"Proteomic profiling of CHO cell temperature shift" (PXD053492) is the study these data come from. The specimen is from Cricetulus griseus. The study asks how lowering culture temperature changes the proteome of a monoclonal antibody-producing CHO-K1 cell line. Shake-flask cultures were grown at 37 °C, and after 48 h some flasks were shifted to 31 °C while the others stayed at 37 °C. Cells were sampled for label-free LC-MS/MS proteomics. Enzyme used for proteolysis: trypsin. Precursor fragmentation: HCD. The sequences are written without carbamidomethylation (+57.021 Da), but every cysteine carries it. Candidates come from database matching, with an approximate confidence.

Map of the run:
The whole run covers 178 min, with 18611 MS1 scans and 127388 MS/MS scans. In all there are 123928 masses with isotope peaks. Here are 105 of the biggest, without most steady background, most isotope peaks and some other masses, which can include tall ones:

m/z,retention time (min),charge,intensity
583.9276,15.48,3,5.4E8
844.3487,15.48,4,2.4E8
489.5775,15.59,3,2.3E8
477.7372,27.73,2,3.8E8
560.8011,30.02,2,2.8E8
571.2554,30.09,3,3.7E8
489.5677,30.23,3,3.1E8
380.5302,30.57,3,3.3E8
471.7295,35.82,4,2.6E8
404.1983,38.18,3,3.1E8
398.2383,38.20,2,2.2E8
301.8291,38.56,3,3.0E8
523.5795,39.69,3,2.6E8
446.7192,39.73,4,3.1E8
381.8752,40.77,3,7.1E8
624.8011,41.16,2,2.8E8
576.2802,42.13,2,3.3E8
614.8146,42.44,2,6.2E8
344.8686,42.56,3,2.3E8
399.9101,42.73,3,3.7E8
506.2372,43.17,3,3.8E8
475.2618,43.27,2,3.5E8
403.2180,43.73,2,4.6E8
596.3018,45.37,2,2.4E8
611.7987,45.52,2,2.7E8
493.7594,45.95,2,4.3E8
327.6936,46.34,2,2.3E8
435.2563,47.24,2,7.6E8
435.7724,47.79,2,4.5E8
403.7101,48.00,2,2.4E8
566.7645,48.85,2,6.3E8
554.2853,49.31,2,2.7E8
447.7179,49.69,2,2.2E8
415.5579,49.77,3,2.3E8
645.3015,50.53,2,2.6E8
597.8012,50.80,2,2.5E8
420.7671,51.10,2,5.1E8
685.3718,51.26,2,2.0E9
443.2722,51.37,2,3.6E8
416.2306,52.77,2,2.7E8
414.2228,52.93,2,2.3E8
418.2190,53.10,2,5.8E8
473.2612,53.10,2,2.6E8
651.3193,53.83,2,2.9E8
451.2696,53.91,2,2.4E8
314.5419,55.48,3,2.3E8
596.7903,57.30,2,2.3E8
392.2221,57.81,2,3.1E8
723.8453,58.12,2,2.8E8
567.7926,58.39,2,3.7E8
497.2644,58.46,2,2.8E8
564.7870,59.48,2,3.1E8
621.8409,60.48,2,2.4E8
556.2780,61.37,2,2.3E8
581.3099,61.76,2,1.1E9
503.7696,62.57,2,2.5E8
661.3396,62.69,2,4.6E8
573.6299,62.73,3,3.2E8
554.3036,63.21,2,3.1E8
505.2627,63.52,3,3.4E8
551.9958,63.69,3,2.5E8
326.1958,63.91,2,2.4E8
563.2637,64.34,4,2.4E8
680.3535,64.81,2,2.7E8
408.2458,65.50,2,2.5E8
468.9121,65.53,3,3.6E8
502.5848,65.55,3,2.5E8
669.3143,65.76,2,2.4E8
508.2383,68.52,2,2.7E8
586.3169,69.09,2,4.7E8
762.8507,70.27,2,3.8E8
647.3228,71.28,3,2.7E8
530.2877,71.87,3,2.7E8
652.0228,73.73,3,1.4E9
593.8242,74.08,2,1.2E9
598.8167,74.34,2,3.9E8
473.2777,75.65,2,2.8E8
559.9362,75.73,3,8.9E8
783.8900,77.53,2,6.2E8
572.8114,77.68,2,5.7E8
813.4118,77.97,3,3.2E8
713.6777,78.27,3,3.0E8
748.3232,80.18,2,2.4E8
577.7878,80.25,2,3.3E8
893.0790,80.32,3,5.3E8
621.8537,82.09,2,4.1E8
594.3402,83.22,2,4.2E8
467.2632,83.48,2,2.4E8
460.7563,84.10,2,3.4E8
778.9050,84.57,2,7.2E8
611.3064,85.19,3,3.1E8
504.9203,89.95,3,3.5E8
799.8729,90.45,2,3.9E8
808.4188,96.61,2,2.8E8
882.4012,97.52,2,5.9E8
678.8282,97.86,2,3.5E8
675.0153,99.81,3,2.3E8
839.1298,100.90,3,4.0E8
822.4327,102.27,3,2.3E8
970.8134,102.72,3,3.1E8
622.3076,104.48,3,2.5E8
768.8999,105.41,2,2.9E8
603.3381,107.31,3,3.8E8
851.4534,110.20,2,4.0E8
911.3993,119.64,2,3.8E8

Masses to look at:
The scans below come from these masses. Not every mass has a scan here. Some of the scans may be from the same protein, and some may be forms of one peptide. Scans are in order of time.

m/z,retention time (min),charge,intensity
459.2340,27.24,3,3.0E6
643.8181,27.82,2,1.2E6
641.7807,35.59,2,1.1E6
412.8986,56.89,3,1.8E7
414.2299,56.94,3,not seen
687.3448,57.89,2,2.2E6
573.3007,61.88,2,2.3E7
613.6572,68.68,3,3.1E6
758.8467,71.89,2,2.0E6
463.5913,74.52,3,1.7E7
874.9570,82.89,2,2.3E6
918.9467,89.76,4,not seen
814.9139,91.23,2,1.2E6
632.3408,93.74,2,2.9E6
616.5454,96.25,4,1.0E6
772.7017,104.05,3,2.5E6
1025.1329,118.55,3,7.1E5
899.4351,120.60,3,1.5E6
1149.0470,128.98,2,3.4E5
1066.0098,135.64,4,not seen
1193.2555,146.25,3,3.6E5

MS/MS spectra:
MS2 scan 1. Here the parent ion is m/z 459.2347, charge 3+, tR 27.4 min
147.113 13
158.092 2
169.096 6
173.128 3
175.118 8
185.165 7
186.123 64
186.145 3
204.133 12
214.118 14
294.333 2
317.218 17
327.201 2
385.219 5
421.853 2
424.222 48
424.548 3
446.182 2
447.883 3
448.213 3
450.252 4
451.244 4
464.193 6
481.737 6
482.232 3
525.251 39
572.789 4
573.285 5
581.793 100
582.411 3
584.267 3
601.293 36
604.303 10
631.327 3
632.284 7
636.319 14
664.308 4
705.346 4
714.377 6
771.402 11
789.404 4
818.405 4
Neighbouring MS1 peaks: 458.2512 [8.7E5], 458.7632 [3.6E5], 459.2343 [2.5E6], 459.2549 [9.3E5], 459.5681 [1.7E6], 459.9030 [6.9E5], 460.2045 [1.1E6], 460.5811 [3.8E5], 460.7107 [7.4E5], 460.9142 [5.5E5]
Assigned peaks: 158.092 y1-NH3, 169.096 internal-PA, 175.118 y1, 186.123 a2, 214.118 b2, 327.201 b3, 424.222 y8^2, 481.737 y9^2, 525.251 y10^2, 572.789 y11-H2O^2, 573.285 y11-NH3^2, 581.793 y11^2, 601.293 b12^2, 604.303 y6, 631.327 y12^2
Ranked matches:
1. NVLSDSRPASSSR, probability 0.99
Source protein: Coronin (Coro1b, G3I3Z5)

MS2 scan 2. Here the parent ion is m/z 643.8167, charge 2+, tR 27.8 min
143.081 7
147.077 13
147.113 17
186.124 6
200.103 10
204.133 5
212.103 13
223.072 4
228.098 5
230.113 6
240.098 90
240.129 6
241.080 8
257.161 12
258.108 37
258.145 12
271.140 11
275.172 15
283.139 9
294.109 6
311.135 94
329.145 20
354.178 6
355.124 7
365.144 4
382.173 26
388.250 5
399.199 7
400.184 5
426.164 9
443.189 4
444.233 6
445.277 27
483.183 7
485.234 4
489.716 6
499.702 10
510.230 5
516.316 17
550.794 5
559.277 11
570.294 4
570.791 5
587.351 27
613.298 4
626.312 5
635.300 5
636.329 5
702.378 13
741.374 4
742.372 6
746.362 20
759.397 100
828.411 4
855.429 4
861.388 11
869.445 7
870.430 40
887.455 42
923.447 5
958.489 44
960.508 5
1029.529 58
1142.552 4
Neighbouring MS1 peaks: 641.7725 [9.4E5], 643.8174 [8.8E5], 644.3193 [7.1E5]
Assigned peaks: 143.081 internal-AA, 147.113 y1, 200.103 internal-QA, 230.113 a2, 240.098 b2-H2O, 241.080 b2-NH3, 257.161 y2-H2O, 258.108 b2, 258.145 y2-NH3, 271.140 internal-QAA, 275.172 y2, 311.135 b3-H2O, 329.145 b3, 382.173 b4-H2O, 388.250 y3, 399.199 internal-QAAQ, 400.184 b4, 444.233 y9^2, 445.277 y4, 510.230 b5-H2O, 516.316 y5, 570.294 y12-H2O^2, 570.791 y12-NH3^2, 587.351 y6, 635.300 precursor-NH3^2, 702.378 y7, 742.372 y8-NH3, 759.397 y8, 869.445 y9-H2O, 870.430 y9-NH3, 887.455 y9, 958.489 y10, 1029.529 y11
Ranked matches:
1. EQAAQGDAAGLQK, probability 0.99
Source protein: Utrophin (Utrn, A0A8C2MXZ2)

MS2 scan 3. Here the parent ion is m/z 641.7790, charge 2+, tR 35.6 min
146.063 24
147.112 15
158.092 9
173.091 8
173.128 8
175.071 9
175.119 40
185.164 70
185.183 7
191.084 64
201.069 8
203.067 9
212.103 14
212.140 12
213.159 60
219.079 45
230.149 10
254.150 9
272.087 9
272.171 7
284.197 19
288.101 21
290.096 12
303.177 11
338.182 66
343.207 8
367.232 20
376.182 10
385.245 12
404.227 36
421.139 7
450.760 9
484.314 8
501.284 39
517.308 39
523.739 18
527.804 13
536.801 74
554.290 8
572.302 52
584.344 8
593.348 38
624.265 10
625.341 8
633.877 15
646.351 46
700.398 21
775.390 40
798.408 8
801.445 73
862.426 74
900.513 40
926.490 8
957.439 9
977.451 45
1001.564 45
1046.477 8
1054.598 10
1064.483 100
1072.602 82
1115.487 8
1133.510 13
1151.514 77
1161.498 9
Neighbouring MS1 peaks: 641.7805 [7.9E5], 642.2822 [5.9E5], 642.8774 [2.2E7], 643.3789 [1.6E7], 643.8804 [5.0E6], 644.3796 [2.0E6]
Assigned peaks: 158.092 y1-NH3, 175.071 internal-SS, 175.119 y1, 191.084 a2, 201.069 b2-H2O, 203.067 internal-SD, 219.079 b2, 272.087 internal-SSD-H2O, 288.101 b3-H2O, 290.096 internal-SSD, 303.177 y2, 404.227 y3, 421.139 b4, 517.308 y4, 523.739 y9-H2O^2, 646.351 y5, 775.390 y6, 862.426 y7, 977.451 y8, 1046.477 y9-H2O, 1064.483 y9, 1133.510 y10-H2O, 1151.514 y10
Ranked matches:
1. MSSDSEELTQR, probability 0.99
Source protein: Utrophin (Utrn, A0A8C2MXZ2)

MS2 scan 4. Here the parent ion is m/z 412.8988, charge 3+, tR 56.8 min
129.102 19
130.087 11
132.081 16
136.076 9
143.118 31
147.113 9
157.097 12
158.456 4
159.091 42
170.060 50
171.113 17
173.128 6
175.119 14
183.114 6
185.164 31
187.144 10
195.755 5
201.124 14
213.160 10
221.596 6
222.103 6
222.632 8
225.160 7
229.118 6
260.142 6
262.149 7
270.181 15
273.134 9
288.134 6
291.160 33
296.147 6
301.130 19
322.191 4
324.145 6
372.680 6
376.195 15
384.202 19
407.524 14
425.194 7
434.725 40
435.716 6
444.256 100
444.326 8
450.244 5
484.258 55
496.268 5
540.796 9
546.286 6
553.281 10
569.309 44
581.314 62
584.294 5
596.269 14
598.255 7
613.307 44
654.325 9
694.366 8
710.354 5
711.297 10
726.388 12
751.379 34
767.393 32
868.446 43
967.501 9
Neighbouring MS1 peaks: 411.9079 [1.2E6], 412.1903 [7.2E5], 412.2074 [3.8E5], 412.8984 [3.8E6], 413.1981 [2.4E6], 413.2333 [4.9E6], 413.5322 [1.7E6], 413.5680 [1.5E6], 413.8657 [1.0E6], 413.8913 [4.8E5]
Assigned peaks: 129.102 a2, 143.118 internal-GI-CO, 157.097 b2, 159.091 W immonium, 171.113 internal-GI, 173.128 internal-VT-CO, 175.119 y1, 183.114 internal-VT-H2O, 185.164 internal-IV-CO, 201.124 internal-VT, 213.160 internal-IV, 222.632 y4^2, 270.181 b3, 288.134 internal-TW, 291.160 y5^2, 324.145 internal-WH, 384.202 y6^2, 425.194 internal-TWH, 434.725 y7^2, 444.256 y4, 484.258 y8^2, 496.268 b9^2, 540.796 y9^2, 569.309 y10^2, 581.314 y5, 767.393 y6, 868.446 y7, 967.501 y8
Ranked matches:
1. VGIVTWHPTAR, probability 0.99
Source protein: Coronin (Coro1b, G3I3Z5)

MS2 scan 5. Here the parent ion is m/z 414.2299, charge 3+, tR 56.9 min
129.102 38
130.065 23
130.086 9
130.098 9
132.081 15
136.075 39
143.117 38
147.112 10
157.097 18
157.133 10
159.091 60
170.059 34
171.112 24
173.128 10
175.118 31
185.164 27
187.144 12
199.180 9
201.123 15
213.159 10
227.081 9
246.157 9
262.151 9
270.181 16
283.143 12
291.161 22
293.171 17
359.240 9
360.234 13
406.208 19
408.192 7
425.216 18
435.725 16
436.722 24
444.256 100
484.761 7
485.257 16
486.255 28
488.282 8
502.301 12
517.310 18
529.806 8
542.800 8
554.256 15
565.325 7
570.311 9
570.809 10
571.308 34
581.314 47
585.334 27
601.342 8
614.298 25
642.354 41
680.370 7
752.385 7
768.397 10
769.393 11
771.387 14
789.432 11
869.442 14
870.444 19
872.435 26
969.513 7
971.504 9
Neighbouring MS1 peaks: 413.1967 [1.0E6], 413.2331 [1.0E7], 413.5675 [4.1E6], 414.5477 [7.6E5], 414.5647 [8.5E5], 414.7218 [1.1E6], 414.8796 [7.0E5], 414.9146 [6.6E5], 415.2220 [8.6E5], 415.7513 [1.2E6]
Against scan 4, the neutral mass is about 3.99 Da heavier. Shared peaks include scan 4's b2, b3, y1, y4, y5 and y5^2. Moved by the same mass, divided by the ion's charge: scan 4's y6 to 771.387, y7 to 872.435, y7^2 to 436.722, y8 to 971.504, y8^2 to 486.255.
Assigned peaks: 129.102 a2, 143.117 internal-GI-CO, 157.097 b2, 159.091 W immonium, 171.112 internal-GI, 173.128 internal-VT-CO, 175.118 y1, 185.164 internal-IV-CO, 201.123 internal-VT, 213.159 internal-IV, 246.157 y2, 270.181 b3, 291.161 y5^2, 436.722 y7^2, 444.256 y4, 486.255 y8^2, 542.800 y9^2, 571.308 y10^2, 581.314 y5, 642.354 b6-H2O, 771.387 y6, 872.435 y7, 971.504 y8
Ranked matches:
1. VGIVTW(+3.99)HPTAR, probability 0.90
Source protein: Coronin (Coro1b, G3I3Z5)

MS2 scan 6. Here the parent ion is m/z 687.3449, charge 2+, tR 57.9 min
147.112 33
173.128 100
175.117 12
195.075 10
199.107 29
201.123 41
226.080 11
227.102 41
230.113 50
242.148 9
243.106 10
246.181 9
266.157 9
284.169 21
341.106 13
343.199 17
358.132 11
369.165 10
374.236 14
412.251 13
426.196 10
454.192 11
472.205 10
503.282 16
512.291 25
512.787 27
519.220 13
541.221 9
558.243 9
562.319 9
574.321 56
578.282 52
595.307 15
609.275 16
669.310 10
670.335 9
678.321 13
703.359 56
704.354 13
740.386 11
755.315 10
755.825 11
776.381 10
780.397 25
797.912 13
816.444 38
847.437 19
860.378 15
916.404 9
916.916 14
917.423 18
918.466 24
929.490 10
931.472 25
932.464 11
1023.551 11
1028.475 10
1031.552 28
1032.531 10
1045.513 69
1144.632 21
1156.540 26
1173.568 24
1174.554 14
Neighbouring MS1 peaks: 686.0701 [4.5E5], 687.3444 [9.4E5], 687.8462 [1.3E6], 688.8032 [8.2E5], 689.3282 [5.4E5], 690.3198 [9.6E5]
Assigned peaks: 147.112 y1, 173.128 a2, 201.123 b2, 242.148 internal-LQ, 243.106 internal-QN, 246.181 y2, 374.236 y3, 426.196 b4-NH3, 472.205 internal-NDLE, 503.282 y4, 541.221 b5-NH3, 574.321 y5, 578.282 y10-H2O^2, 703.359 y6, 816.444 y7, 931.472 y8, 1045.513 y9, 1156.540 y10-NH3, 1173.568 y10
Ranked matches:
1. SLQNDLEAEQVK, probability 0.99
Source protein: Utrophin (Utrn, A0A8C2MXZ2)
Probably co-isolated: TQILAASYELHK [z=2] - 230.113 b2, 284.169 y2, 343.199 b3, 918.466 y8, 1031.552 y9, 1144.632 y10

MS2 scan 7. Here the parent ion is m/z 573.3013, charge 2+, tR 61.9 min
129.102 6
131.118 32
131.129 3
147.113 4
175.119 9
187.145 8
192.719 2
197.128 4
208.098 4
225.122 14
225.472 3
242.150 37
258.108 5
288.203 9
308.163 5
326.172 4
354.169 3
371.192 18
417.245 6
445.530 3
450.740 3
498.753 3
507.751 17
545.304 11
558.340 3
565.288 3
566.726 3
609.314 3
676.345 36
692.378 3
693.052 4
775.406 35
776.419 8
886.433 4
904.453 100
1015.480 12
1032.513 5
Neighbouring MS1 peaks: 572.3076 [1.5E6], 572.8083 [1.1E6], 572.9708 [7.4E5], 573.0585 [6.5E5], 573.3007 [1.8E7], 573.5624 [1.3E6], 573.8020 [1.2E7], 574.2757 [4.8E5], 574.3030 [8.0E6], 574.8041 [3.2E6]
Assigned peaks: 175.119 y1, 225.122 b2-NH3, 242.150 b2, 258.108 internal-QE, 288.203 y2, 354.169 b3-NH3, 371.192 b3, 417.245 y3, 507.751 y8-H2O^2, 545.304 y4, 676.345 y5, 775.406 y6, 904.453 y7, 1015.480 y8-NH3, 1032.513 y8
Ranked matches:
1. LQEVMQELR, probability 0.99
Source protein: Coronin (Coro1b, G3I3Z5)

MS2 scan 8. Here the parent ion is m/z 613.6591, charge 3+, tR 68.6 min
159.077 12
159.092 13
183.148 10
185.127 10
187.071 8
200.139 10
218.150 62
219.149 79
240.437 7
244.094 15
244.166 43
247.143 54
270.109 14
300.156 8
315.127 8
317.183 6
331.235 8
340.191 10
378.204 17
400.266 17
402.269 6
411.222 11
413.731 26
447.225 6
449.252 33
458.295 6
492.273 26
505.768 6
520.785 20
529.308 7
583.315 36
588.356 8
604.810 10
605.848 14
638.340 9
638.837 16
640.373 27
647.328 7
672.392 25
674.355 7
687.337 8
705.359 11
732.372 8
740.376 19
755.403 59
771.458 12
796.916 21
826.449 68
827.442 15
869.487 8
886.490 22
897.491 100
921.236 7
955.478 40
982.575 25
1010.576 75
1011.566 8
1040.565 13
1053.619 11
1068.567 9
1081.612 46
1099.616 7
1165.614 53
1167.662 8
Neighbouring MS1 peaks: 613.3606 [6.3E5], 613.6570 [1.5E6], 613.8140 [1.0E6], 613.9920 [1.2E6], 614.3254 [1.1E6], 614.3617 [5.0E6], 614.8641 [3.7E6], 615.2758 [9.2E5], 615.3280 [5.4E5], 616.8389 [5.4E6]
Assigned peaks: 219.149 a2, 247.143 b2, 300.156 internal-LAD, 315.127 internal-ADQ, 378.204 y6^2, 400.266 y3, 411.222 internal-PIEA, 413.731 y7^2, 447.225 internal-FLAD, 529.308 y4, 583.315 y10^2, 638.340 y11-H2O^2, 638.837 y11-NH3^2, 674.355 b6, 740.376 y13^2, 755.403 y6, 796.916 y14^2, 826.449 y7, 955.478 y8, 1068.567 y9, 1165.614 y10
Ranked matches:
1. VFLADQPIEAPEEPRK, probability 0.99
Source protein: Utrophin (Utrn, A0A8C2MXZ2)

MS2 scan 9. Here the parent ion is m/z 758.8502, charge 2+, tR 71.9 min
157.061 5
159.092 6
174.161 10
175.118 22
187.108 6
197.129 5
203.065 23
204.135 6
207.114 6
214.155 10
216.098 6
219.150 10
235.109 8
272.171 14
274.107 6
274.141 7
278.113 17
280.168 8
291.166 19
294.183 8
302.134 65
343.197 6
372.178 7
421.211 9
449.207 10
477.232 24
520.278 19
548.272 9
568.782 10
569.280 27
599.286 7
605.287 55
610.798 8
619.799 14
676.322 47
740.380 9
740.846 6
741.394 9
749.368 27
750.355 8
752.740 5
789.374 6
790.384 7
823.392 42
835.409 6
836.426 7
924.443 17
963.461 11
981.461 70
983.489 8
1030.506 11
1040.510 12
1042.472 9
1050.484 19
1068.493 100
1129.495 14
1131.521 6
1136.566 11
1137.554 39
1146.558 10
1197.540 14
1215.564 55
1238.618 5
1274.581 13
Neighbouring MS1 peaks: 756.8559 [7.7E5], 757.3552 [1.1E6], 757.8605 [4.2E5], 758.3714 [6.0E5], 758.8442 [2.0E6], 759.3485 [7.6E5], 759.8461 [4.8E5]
Assigned peaks: 187.108 y2-NH3, 203.065 b2, 204.135 y2, 207.114 internal-FS-CO, 235.109 internal-FS, 274.141 a3, 291.166 y3, 302.134 b3, 421.211 a4, 449.207 b4, 477.232 y5, 548.272 y6, 599.286 y13-H2O^2, 605.287 y7, 676.322 y8, 823.392 y9, 924.443 y10, 963.461 y11-H2O, 981.461 y11, 1050.484 y12-H2O, 1068.493 y12, 1197.540 y13-H2O, 1215.564 y13
Ranked matches:
1. SDVFSGTFAGAGESGK, probability 0.99
Source protein: Coronin (Coro1b, G3I3Z5)

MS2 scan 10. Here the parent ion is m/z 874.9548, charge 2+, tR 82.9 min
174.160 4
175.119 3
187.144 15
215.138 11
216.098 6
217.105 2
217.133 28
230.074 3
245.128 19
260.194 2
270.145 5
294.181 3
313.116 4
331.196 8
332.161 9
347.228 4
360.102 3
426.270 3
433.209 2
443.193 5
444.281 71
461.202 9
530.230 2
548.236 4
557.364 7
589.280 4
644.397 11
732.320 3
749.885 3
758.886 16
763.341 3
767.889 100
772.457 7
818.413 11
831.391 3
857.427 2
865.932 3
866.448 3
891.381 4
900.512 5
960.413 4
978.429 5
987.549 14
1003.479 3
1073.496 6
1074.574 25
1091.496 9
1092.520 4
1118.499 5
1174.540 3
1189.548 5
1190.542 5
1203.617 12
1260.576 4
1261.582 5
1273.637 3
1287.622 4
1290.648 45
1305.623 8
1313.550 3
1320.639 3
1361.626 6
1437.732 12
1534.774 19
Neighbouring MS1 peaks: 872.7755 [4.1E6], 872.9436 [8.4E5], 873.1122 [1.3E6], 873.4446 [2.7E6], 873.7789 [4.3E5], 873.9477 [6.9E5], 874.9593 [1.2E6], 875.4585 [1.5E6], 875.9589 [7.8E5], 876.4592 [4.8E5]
Assigned peaks: 187.144 a2, 215.138 b2, 216.098 internal-SQ, 217.133 internal-PF-CO, 245.128 internal-PF, 260.194 y2, 294.181 b3-H2O, 332.161 internal-PFS, 347.228 y3, 426.270 y4-H2O, 433.209 internal-TPFS, 444.281 y4, 461.202 internal-PFSE, 548.236 internal-PFSES, 557.364 y5, 644.397 y6, 758.886 y14-H2O^2, 767.889 y14^2, 772.457 y7, 818.413 y15^2, 831.391 b8-H2O, 866.448 precursor-NH3^2, 900.512 y8, 987.549 y9, 1074.574 y10, 1174.540 b11-H2O, 1203.617 y11, 1273.637 y12-NH3, 1287.622 b12-H2O, 1290.648 y12, 1305.623 b12, 1437.732 y13, 1534.774 y14
Ranked matches:
1. ITPFSESSQQSLPSLK, probability 0.99
Source protein: Utrophin (Utrn, A0A8C2MXZ2)

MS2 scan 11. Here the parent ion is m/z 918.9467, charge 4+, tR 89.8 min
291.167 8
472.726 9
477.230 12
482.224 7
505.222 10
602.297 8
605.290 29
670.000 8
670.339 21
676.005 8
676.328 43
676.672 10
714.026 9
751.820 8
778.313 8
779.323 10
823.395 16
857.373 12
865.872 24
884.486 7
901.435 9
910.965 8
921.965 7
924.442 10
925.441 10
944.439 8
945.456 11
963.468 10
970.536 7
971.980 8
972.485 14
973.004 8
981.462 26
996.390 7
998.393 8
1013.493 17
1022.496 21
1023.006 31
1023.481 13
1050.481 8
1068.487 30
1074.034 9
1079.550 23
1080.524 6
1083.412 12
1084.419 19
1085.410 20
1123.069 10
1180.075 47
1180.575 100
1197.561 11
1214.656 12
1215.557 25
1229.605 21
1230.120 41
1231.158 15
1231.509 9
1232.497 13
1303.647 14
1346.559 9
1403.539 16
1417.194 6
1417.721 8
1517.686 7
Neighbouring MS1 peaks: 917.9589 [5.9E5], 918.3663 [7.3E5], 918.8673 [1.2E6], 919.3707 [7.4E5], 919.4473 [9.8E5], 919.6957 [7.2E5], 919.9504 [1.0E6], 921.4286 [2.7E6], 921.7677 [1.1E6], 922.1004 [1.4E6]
Relative to scan 9, the neutral mass is about 2156.07 Da heavier. The peaks in common include that scan's y5, y7, y8, y9, y10, y11, y12 and y13.
Assigned peaks: 291.167 y3, 477.230 y5, 482.224 y11-H2O^2, 605.290 y7, 670.339 b13-H2O^2, 676.328 y8, 823.395 y9, 924.442 y10, 925.441 y10 M+1, 963.468 y11-H2O, 971.980 b20^2, 972.485 b20^2 M+1, 981.462 y11, 1013.493 b21-H2O^2, 1022.496 b21^2, 1023.006 b21^2 M+1, 1050.481 y12-H2O, 1068.487 y12, 1180.075 b24^2, 1180.575 b24^2 M+1, 1197.561 y13-H2O, 1215.557 y13, 1229.605 b25^2, 1417.194 b29-NH3^2
Ranked matches:
1. NVLSDSRPASSSRPGASTATTISDVFSGTFAGAGESGK, probability 0.90
Source protein: Coronin (Coro1b, G3I3Z5)

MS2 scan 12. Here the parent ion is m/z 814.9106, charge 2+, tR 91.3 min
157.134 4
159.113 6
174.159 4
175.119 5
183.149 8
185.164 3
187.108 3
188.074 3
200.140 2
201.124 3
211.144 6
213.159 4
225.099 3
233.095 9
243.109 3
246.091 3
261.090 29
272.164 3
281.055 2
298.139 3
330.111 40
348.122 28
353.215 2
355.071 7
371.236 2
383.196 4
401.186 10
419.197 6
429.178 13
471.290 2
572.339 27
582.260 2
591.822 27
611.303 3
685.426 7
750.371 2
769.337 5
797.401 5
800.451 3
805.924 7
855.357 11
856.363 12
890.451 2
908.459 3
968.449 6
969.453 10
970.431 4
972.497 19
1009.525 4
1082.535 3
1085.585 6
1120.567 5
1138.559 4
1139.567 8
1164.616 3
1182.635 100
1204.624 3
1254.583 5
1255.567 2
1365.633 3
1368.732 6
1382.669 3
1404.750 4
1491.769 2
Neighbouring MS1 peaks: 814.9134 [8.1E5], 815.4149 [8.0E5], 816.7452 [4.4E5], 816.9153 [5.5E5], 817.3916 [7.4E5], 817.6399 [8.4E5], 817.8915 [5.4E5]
Assigned peaks: 159.113 internal-SV-CO, 183.149 internal-PL-CO, 187.108 internal-SV, 201.124 internal-SL, 211.144 internal-PL, 233.095 a2, 261.090 b2, 330.111 b3-H2O, 348.122 b3, 429.178 b4-H2O, 572.339 y5, 591.822 y11^2, 611.303 internal-PLGDDL, 685.426 y6, 800.451 y7, 972.497 y9, 1085.585 y10, 1164.616 y11-H2O, 1182.635 y11, 1368.732 y13
Ranked matches:
1. MESVPLGDDLPSLQK, probability 0.99
Source protein: Utrophin (Utrn, A0A8C2MXZ2)

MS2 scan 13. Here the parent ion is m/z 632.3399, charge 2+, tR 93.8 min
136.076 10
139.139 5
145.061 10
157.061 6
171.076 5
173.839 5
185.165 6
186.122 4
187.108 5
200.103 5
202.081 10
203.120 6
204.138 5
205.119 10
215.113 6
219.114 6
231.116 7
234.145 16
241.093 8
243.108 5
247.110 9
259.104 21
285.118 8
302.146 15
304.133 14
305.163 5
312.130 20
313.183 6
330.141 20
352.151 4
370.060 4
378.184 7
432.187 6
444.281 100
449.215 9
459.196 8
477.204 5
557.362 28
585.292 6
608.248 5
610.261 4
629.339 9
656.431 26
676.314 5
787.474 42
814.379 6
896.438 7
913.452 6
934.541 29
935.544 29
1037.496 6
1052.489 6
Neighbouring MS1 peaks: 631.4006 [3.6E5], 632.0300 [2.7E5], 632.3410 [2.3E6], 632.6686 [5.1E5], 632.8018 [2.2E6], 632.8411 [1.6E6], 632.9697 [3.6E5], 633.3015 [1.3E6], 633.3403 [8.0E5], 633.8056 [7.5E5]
Assigned peaks: 145.061 b2, 202.081 b3, 203.120 internal-MV-CO, 219.114 internal-AF, 231.116 internal-MV, 234.145 y2, 241.093 b4-H2O, 243.108 internal-GGGA, 259.104 b4, 302.146 a5, 312.130 b5-H2O, 330.141 b5, 378.184 internal-FMV, 444.281 y4, 449.215 a6, 459.196 b6-H2O, 477.204 b6, 557.362 y5, 608.248 b7, 656.431 y6, 787.474 y7, 934.541 y8, 935.544 y8 M+1
Ranked matches:
1. SGGGAFMVLPLSK, probability 0.99
Source protein: Coronin (Coro1b, G3I3Z5)

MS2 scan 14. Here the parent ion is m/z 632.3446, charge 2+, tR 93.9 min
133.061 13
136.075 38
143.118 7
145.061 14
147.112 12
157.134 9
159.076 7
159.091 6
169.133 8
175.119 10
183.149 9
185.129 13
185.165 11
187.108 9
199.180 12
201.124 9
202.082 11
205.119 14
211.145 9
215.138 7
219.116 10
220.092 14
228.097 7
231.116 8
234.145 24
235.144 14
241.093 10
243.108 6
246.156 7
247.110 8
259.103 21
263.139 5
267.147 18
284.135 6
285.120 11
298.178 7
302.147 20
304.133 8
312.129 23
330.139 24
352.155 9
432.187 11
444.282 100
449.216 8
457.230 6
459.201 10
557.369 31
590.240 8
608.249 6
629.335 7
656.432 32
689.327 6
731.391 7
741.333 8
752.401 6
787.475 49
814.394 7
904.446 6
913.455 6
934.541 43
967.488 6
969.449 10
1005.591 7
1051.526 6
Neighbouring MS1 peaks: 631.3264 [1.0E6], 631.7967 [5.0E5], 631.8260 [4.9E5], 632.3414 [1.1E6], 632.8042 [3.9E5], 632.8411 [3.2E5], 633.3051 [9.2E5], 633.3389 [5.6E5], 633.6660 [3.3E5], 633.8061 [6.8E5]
The same precursor as scan 13 and at about the same time. The peaks in common include that scan's b5, b7, y2, y4, y5, y6, y7 and y8.
Assigned peaks: 145.061 b2, 147.112 y1, 183.149 internal-LP-CO, 201.124 internal-LS, 202.082 b3, 211.145 internal-LP, 231.116 internal-MV, 234.145 y2, 241.093 b4-H2O, 243.108 internal-GGGA, 259.103 b4, 298.178 internal-PLS, 302.147 a5, 312.129 b5-H2O, 330.139 b5, 444.282 y4, 459.201 b6-H2O, 557.369 y5, 590.240 b7-H2O, 608.249 b7, 656.432 y6, 787.475 y7, 934.541 y8
Ranked matches:
1. SGGGAFMVLPLSK, probability 0.90
Source protein: Coronin (Coro1b, G3I3Z5)

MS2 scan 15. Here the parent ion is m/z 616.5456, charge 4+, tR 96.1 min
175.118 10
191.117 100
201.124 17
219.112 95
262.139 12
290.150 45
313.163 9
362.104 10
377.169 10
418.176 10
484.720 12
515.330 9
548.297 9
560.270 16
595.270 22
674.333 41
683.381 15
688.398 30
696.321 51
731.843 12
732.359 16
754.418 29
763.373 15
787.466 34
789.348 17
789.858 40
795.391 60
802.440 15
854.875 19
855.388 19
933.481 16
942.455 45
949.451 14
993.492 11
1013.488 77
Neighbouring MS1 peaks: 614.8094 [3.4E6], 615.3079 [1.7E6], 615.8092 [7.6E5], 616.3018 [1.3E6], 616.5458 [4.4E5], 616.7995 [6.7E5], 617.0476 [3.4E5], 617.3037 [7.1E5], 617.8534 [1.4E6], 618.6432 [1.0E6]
Assigned peaks: 175.118 y1, 560.270 y10^2, 674.333 y12^2, 683.381 b6, 731.843 y13^2, 754.418 b7, 802.440 y7, 854.875 y15^2, 933.481 y8
Ranked matches:
1. LRDLQGAMDDLDADMKEAEAVR with an M+1 precursor, probability 0.90
Source protein: Utrophin (Utrn, A0A8C2MXZ2)

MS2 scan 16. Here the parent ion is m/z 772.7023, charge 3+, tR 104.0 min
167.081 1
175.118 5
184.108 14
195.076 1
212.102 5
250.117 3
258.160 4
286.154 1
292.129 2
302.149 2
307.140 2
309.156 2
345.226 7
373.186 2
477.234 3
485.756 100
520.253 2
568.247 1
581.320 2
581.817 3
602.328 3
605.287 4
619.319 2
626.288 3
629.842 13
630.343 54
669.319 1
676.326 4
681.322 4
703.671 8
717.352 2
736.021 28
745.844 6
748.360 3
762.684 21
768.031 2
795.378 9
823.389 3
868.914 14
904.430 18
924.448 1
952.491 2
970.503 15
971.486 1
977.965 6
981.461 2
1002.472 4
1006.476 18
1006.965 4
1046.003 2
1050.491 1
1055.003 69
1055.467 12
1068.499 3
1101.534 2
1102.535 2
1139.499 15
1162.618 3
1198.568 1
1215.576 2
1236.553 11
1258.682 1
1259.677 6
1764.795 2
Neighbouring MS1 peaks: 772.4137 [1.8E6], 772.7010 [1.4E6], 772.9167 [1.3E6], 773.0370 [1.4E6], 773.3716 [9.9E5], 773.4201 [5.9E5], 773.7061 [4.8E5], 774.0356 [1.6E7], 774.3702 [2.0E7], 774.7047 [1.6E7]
Relative to scan 9, the neutral mass is about 799.40 Da heavier. Shared peaks include scan 9's y5, y7, y8, y9, y10, y11, y12 and y13. Moved by the same mass: scan 9's b2 to 1002.472 (b11 here), b3 to 1101.534 (b12 here).
Assigned peaks: 477.234 y5, 605.287 y7, 669.319 b8-H2O, 676.326 y8, 823.389 y9, 924.448 y10, 981.461 y11, 1002.472 b11, 1046.003 y22^2, 1050.491 y12-H2O, 1068.499 y12, 1101.534 b12, 1102.535 b12 M+1, 1215.576 y13
Ranked matches:
1. PGASTATTISDVFSGTFAGAGESGK, probability 0.90
Source protein: Coronin (Coro1b, G3I3Z5)

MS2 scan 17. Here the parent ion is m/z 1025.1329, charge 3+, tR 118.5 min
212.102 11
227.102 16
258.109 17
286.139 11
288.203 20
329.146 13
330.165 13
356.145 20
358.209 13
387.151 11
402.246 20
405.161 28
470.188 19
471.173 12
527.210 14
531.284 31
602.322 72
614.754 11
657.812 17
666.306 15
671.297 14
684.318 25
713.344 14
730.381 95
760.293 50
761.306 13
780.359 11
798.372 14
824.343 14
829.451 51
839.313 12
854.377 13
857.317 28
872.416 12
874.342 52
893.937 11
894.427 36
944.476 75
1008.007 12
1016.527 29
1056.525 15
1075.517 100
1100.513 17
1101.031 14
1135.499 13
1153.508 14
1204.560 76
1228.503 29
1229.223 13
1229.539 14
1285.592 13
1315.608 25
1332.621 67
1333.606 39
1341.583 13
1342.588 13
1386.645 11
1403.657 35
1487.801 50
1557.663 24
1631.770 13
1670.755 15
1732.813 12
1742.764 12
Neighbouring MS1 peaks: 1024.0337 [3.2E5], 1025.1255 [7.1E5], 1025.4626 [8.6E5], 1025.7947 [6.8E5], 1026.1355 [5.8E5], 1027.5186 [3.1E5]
Assigned peaks: 212.102 internal-NP, 227.102 internal-PE, 258.109 internal-QE, 288.203 y2, 329.146 internal-AQE, 330.165 internal-LTD, 356.145 internal-PEE, 387.151 b4-H2O, 402.246 y3, 405.161 b4, 470.188 internal-PEEN, 471.173 internal-DPEE, 531.284 y4, 602.322 y5, 657.812 y11-H2O^2, 684.318 internal-PQELTD, 730.381 y6, 760.293 b7, 829.451 y7, 857.317 b8-NH3, 874.342 b8, 944.476 y8, 1075.517 y9, 1204.560 y10, 1228.503 b11, 1315.608 y11-NH3, 1332.621 y11, 1341.583 b12, 1342.588 b12 M+1, 1386.645 y12-NH3, 1403.657 y12, 1557.663 b14, 1631.770 y14, 1670.755 b15, 1732.813 y15
Ranked matches:
1. STTDPEENPQELTDLAQEMDVQAENLR, probability 0.99
Source protein: Utrophin (Utrn, A0A8C2MXZ2)

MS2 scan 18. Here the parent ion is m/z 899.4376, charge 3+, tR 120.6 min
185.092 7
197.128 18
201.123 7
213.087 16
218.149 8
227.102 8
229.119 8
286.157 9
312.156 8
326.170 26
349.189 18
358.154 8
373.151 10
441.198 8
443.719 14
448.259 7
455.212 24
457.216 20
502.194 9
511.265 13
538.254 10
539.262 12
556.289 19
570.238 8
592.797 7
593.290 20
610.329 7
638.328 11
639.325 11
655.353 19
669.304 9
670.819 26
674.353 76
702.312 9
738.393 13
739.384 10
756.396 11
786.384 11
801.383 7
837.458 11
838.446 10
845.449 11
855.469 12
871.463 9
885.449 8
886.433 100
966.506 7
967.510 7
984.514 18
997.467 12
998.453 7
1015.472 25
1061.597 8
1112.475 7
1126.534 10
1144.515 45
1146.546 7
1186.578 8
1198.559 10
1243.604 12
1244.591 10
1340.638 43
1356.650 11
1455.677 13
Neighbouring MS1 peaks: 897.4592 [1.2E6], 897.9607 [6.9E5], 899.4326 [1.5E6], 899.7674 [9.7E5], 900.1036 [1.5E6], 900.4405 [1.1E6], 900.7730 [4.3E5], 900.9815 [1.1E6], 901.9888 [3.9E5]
Assigned peaks: 185.092 internal-DP-CO, 197.128 internal-PV, 201.123 y2-NH3, 213.087 internal-DP, 218.149 y2, 227.102 internal-EP, 229.119 internal-VE, 286.157 b2, 312.156 internal-DPV, 326.170 internal-PVE, 349.189 y3, 373.151 internal-WAD, 441.198 internal-DPVE, 443.719 y8^2, 448.259 y4, 455.212 internal-PVEE, 457.216 b4, 502.194 internal-EWAD, 539.262 b5-NH3, 556.289 b5, 638.328 b6-NH3, 655.353 b6, 670.819 y12^2, 674.353 y6, 738.393 b7-H2O, 739.384 b7-NH3, 756.396 b7, 837.458 b8-H2O, 838.446 b8-NH3, 855.469 b8, 886.433 y8, 966.506 b9-H2O, 967.510 b9-H2O M+1, 984.514 b9, 997.467 y9-H2O, 998.453 y9-NH3, 1015.472 y9, 1144.515 y10, 1340.638 y12, 1356.650 b12, 1455.677 y13
Ranked matches:
1. VWGNVVTVEWADPVEEPDPEVMAK, probability 0.99
Source protein: Heterogeneous nuclear ribonucleoprotein Q (Hnrnpr, G3HIP2)

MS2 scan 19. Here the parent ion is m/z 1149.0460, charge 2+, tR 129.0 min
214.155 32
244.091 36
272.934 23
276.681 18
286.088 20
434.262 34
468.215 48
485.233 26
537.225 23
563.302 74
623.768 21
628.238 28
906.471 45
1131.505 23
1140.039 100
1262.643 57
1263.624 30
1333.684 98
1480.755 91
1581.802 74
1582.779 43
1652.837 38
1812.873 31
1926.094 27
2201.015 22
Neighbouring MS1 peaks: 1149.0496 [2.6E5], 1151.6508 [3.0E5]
Assigned peaks: 214.155 a2, 244.091 internal-DQ, 434.262 y4, 468.215 b4-NH3, 485.233 b4, 563.302 y5, 628.238 b5-NH3, 906.471 y8, 1131.505 b10-H2O, 1140.039 precursor-H2O^2, 1262.643 y11, 1333.684 y12, 1480.755 y13, 1581.802 y14, 1652.837 y15, 1812.873 y16
Ranked matches:
1. QLDQCATFANEIETIESSLK, probability 0.90
Source protein: Utrophin (Utrn, A0A8C2MXZ2)

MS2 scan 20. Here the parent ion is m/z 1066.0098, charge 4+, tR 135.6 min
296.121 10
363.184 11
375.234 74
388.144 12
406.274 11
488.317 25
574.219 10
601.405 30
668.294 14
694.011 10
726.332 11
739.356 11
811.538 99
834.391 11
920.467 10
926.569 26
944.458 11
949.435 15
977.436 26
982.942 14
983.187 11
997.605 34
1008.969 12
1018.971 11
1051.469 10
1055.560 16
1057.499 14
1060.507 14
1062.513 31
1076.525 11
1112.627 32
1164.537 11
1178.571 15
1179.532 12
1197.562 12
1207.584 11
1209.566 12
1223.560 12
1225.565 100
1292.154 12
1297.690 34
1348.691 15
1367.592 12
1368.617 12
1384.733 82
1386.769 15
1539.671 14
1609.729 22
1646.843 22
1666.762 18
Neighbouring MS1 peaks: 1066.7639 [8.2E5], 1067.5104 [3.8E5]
Assigned peaks: 375.234 y3, 388.144 internal-SGQD, 406.274 y7^2, 488.317 y4, 601.405 y5, 811.538 y7, 834.391 b7, 926.569 y8, 949.435 b8, 997.605 y9, 1008.969 b19-H2O^2, 1062.513 b9, 1112.627 y10, 1207.584 b10-H2O, 1225.565 b10, 1297.690 y12, 1384.733 y13, 1609.729 b14, 1666.762 b15
Ranked matches:
1. KSDLFQDDLYPDTAGPEAALEAEDWVSGQDADPILISLR, probability 0.90
Source protein: Coronin (Coro1b, G3I3Z5)

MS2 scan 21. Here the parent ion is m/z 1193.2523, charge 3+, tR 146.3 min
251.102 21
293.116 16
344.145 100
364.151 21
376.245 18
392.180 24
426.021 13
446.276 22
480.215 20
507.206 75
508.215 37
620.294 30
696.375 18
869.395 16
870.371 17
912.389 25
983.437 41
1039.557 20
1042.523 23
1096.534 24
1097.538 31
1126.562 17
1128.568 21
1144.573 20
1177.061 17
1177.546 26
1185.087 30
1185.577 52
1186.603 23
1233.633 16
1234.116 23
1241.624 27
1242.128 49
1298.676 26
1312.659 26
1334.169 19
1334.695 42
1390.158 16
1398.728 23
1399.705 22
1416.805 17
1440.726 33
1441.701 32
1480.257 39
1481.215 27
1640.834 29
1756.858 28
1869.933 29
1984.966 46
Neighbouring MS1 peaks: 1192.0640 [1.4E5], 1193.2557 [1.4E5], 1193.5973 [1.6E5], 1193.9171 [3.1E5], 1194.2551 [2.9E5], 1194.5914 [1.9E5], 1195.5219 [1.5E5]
Assigned peaks: 344.145 b3, 364.151 internal-YEA, 392.180 internal-IDY, 446.276 y3, 507.206 b4, 620.294 b5, 912.389 b7, 983.437 b8, 1039.557 y8, 1096.534 b9, 1097.538 b9 M+1, 1185.087 y21^2, 1241.624 y22^2, 1242.128 y22^2 M+1, 1440.726 y12, 1640.834 y14
Ranked matches:
1. DIDYIYEALLNTAVDIDSLEANSHLDEVWIK, probability 0.90
Source protein: Translation initiation factor IF-2, mitochondrial (Mtif2, A0A061IMM1)

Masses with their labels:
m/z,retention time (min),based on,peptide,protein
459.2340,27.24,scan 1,NVLSDSRPASSSR,Coro1b
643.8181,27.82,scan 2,EQAAQGDAAGLQK,Utrn
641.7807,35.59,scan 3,MSSDSEELTQR,Utrn
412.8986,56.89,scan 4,VGIVTWHPTAR,Coro1b
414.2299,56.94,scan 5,VGIVTW(+3.99)HPTAR,Coro1b
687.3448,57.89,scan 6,SLQNDLEAEQVK,Utrn
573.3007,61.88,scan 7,LQEVMQELR,Coro1b
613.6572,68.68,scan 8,VFLADQPIEAPEEPRK,Utrn
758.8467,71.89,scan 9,SDVFSGTFAGAGESGK,Coro1b
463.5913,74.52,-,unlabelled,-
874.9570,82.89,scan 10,ITPFSESSQQSLPSLK,Utrn
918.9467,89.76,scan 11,NVLSDSRPASSSRPGASTATTISDVFSGTFAGAGESGK,Coro1b
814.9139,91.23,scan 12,MESVPLGDDLPSLQK,Utrn
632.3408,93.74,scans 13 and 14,SGGGAFMVLPLSK,Coro1b
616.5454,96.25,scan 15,LRDLQGAMDDLDADMKEAEAVR with an M+1 precursor,Utrn
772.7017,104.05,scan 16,PGASTATTISDVFSGTFAGAGESGK,Coro1b
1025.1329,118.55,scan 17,STTDPEENPQELTDLAQEMDVQAENLR,Utrn
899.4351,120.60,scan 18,VWGNVVTVEWADPVEEPDPEVMAK,Hnrnpr
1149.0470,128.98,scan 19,QLDQCATFANEIETIESSLK,Utrn
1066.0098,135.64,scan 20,KSDLFQDDLYPDTAGPEAALEAEDWVSGQDADPILISLR,Coro1b
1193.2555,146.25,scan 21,DIDYIYEALLNTAVDIDSLEANSHLDEVWIK,Mtif2

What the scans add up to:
- Scans 1, 4, 5, 7, 9, 11, 13, 14, 16 and 20: 8 peptides of Coronin (Coro1b, G3I3Z5). These scans cover residues 55-67, 135-145, 355-393 and 410-456 of its 484 residues.
- Scans 2, 3, 6, 8, 10, 12, 15, 17 and 19: 9 peptides of Utrophin (Utrn, A0A8C2MXZ2). These scans cover residues 444-458, 465-476, 610-620, 823-838, 1042-1074, 2112-2138, 2623-2638 and 2691-2712 of its 3430 residues.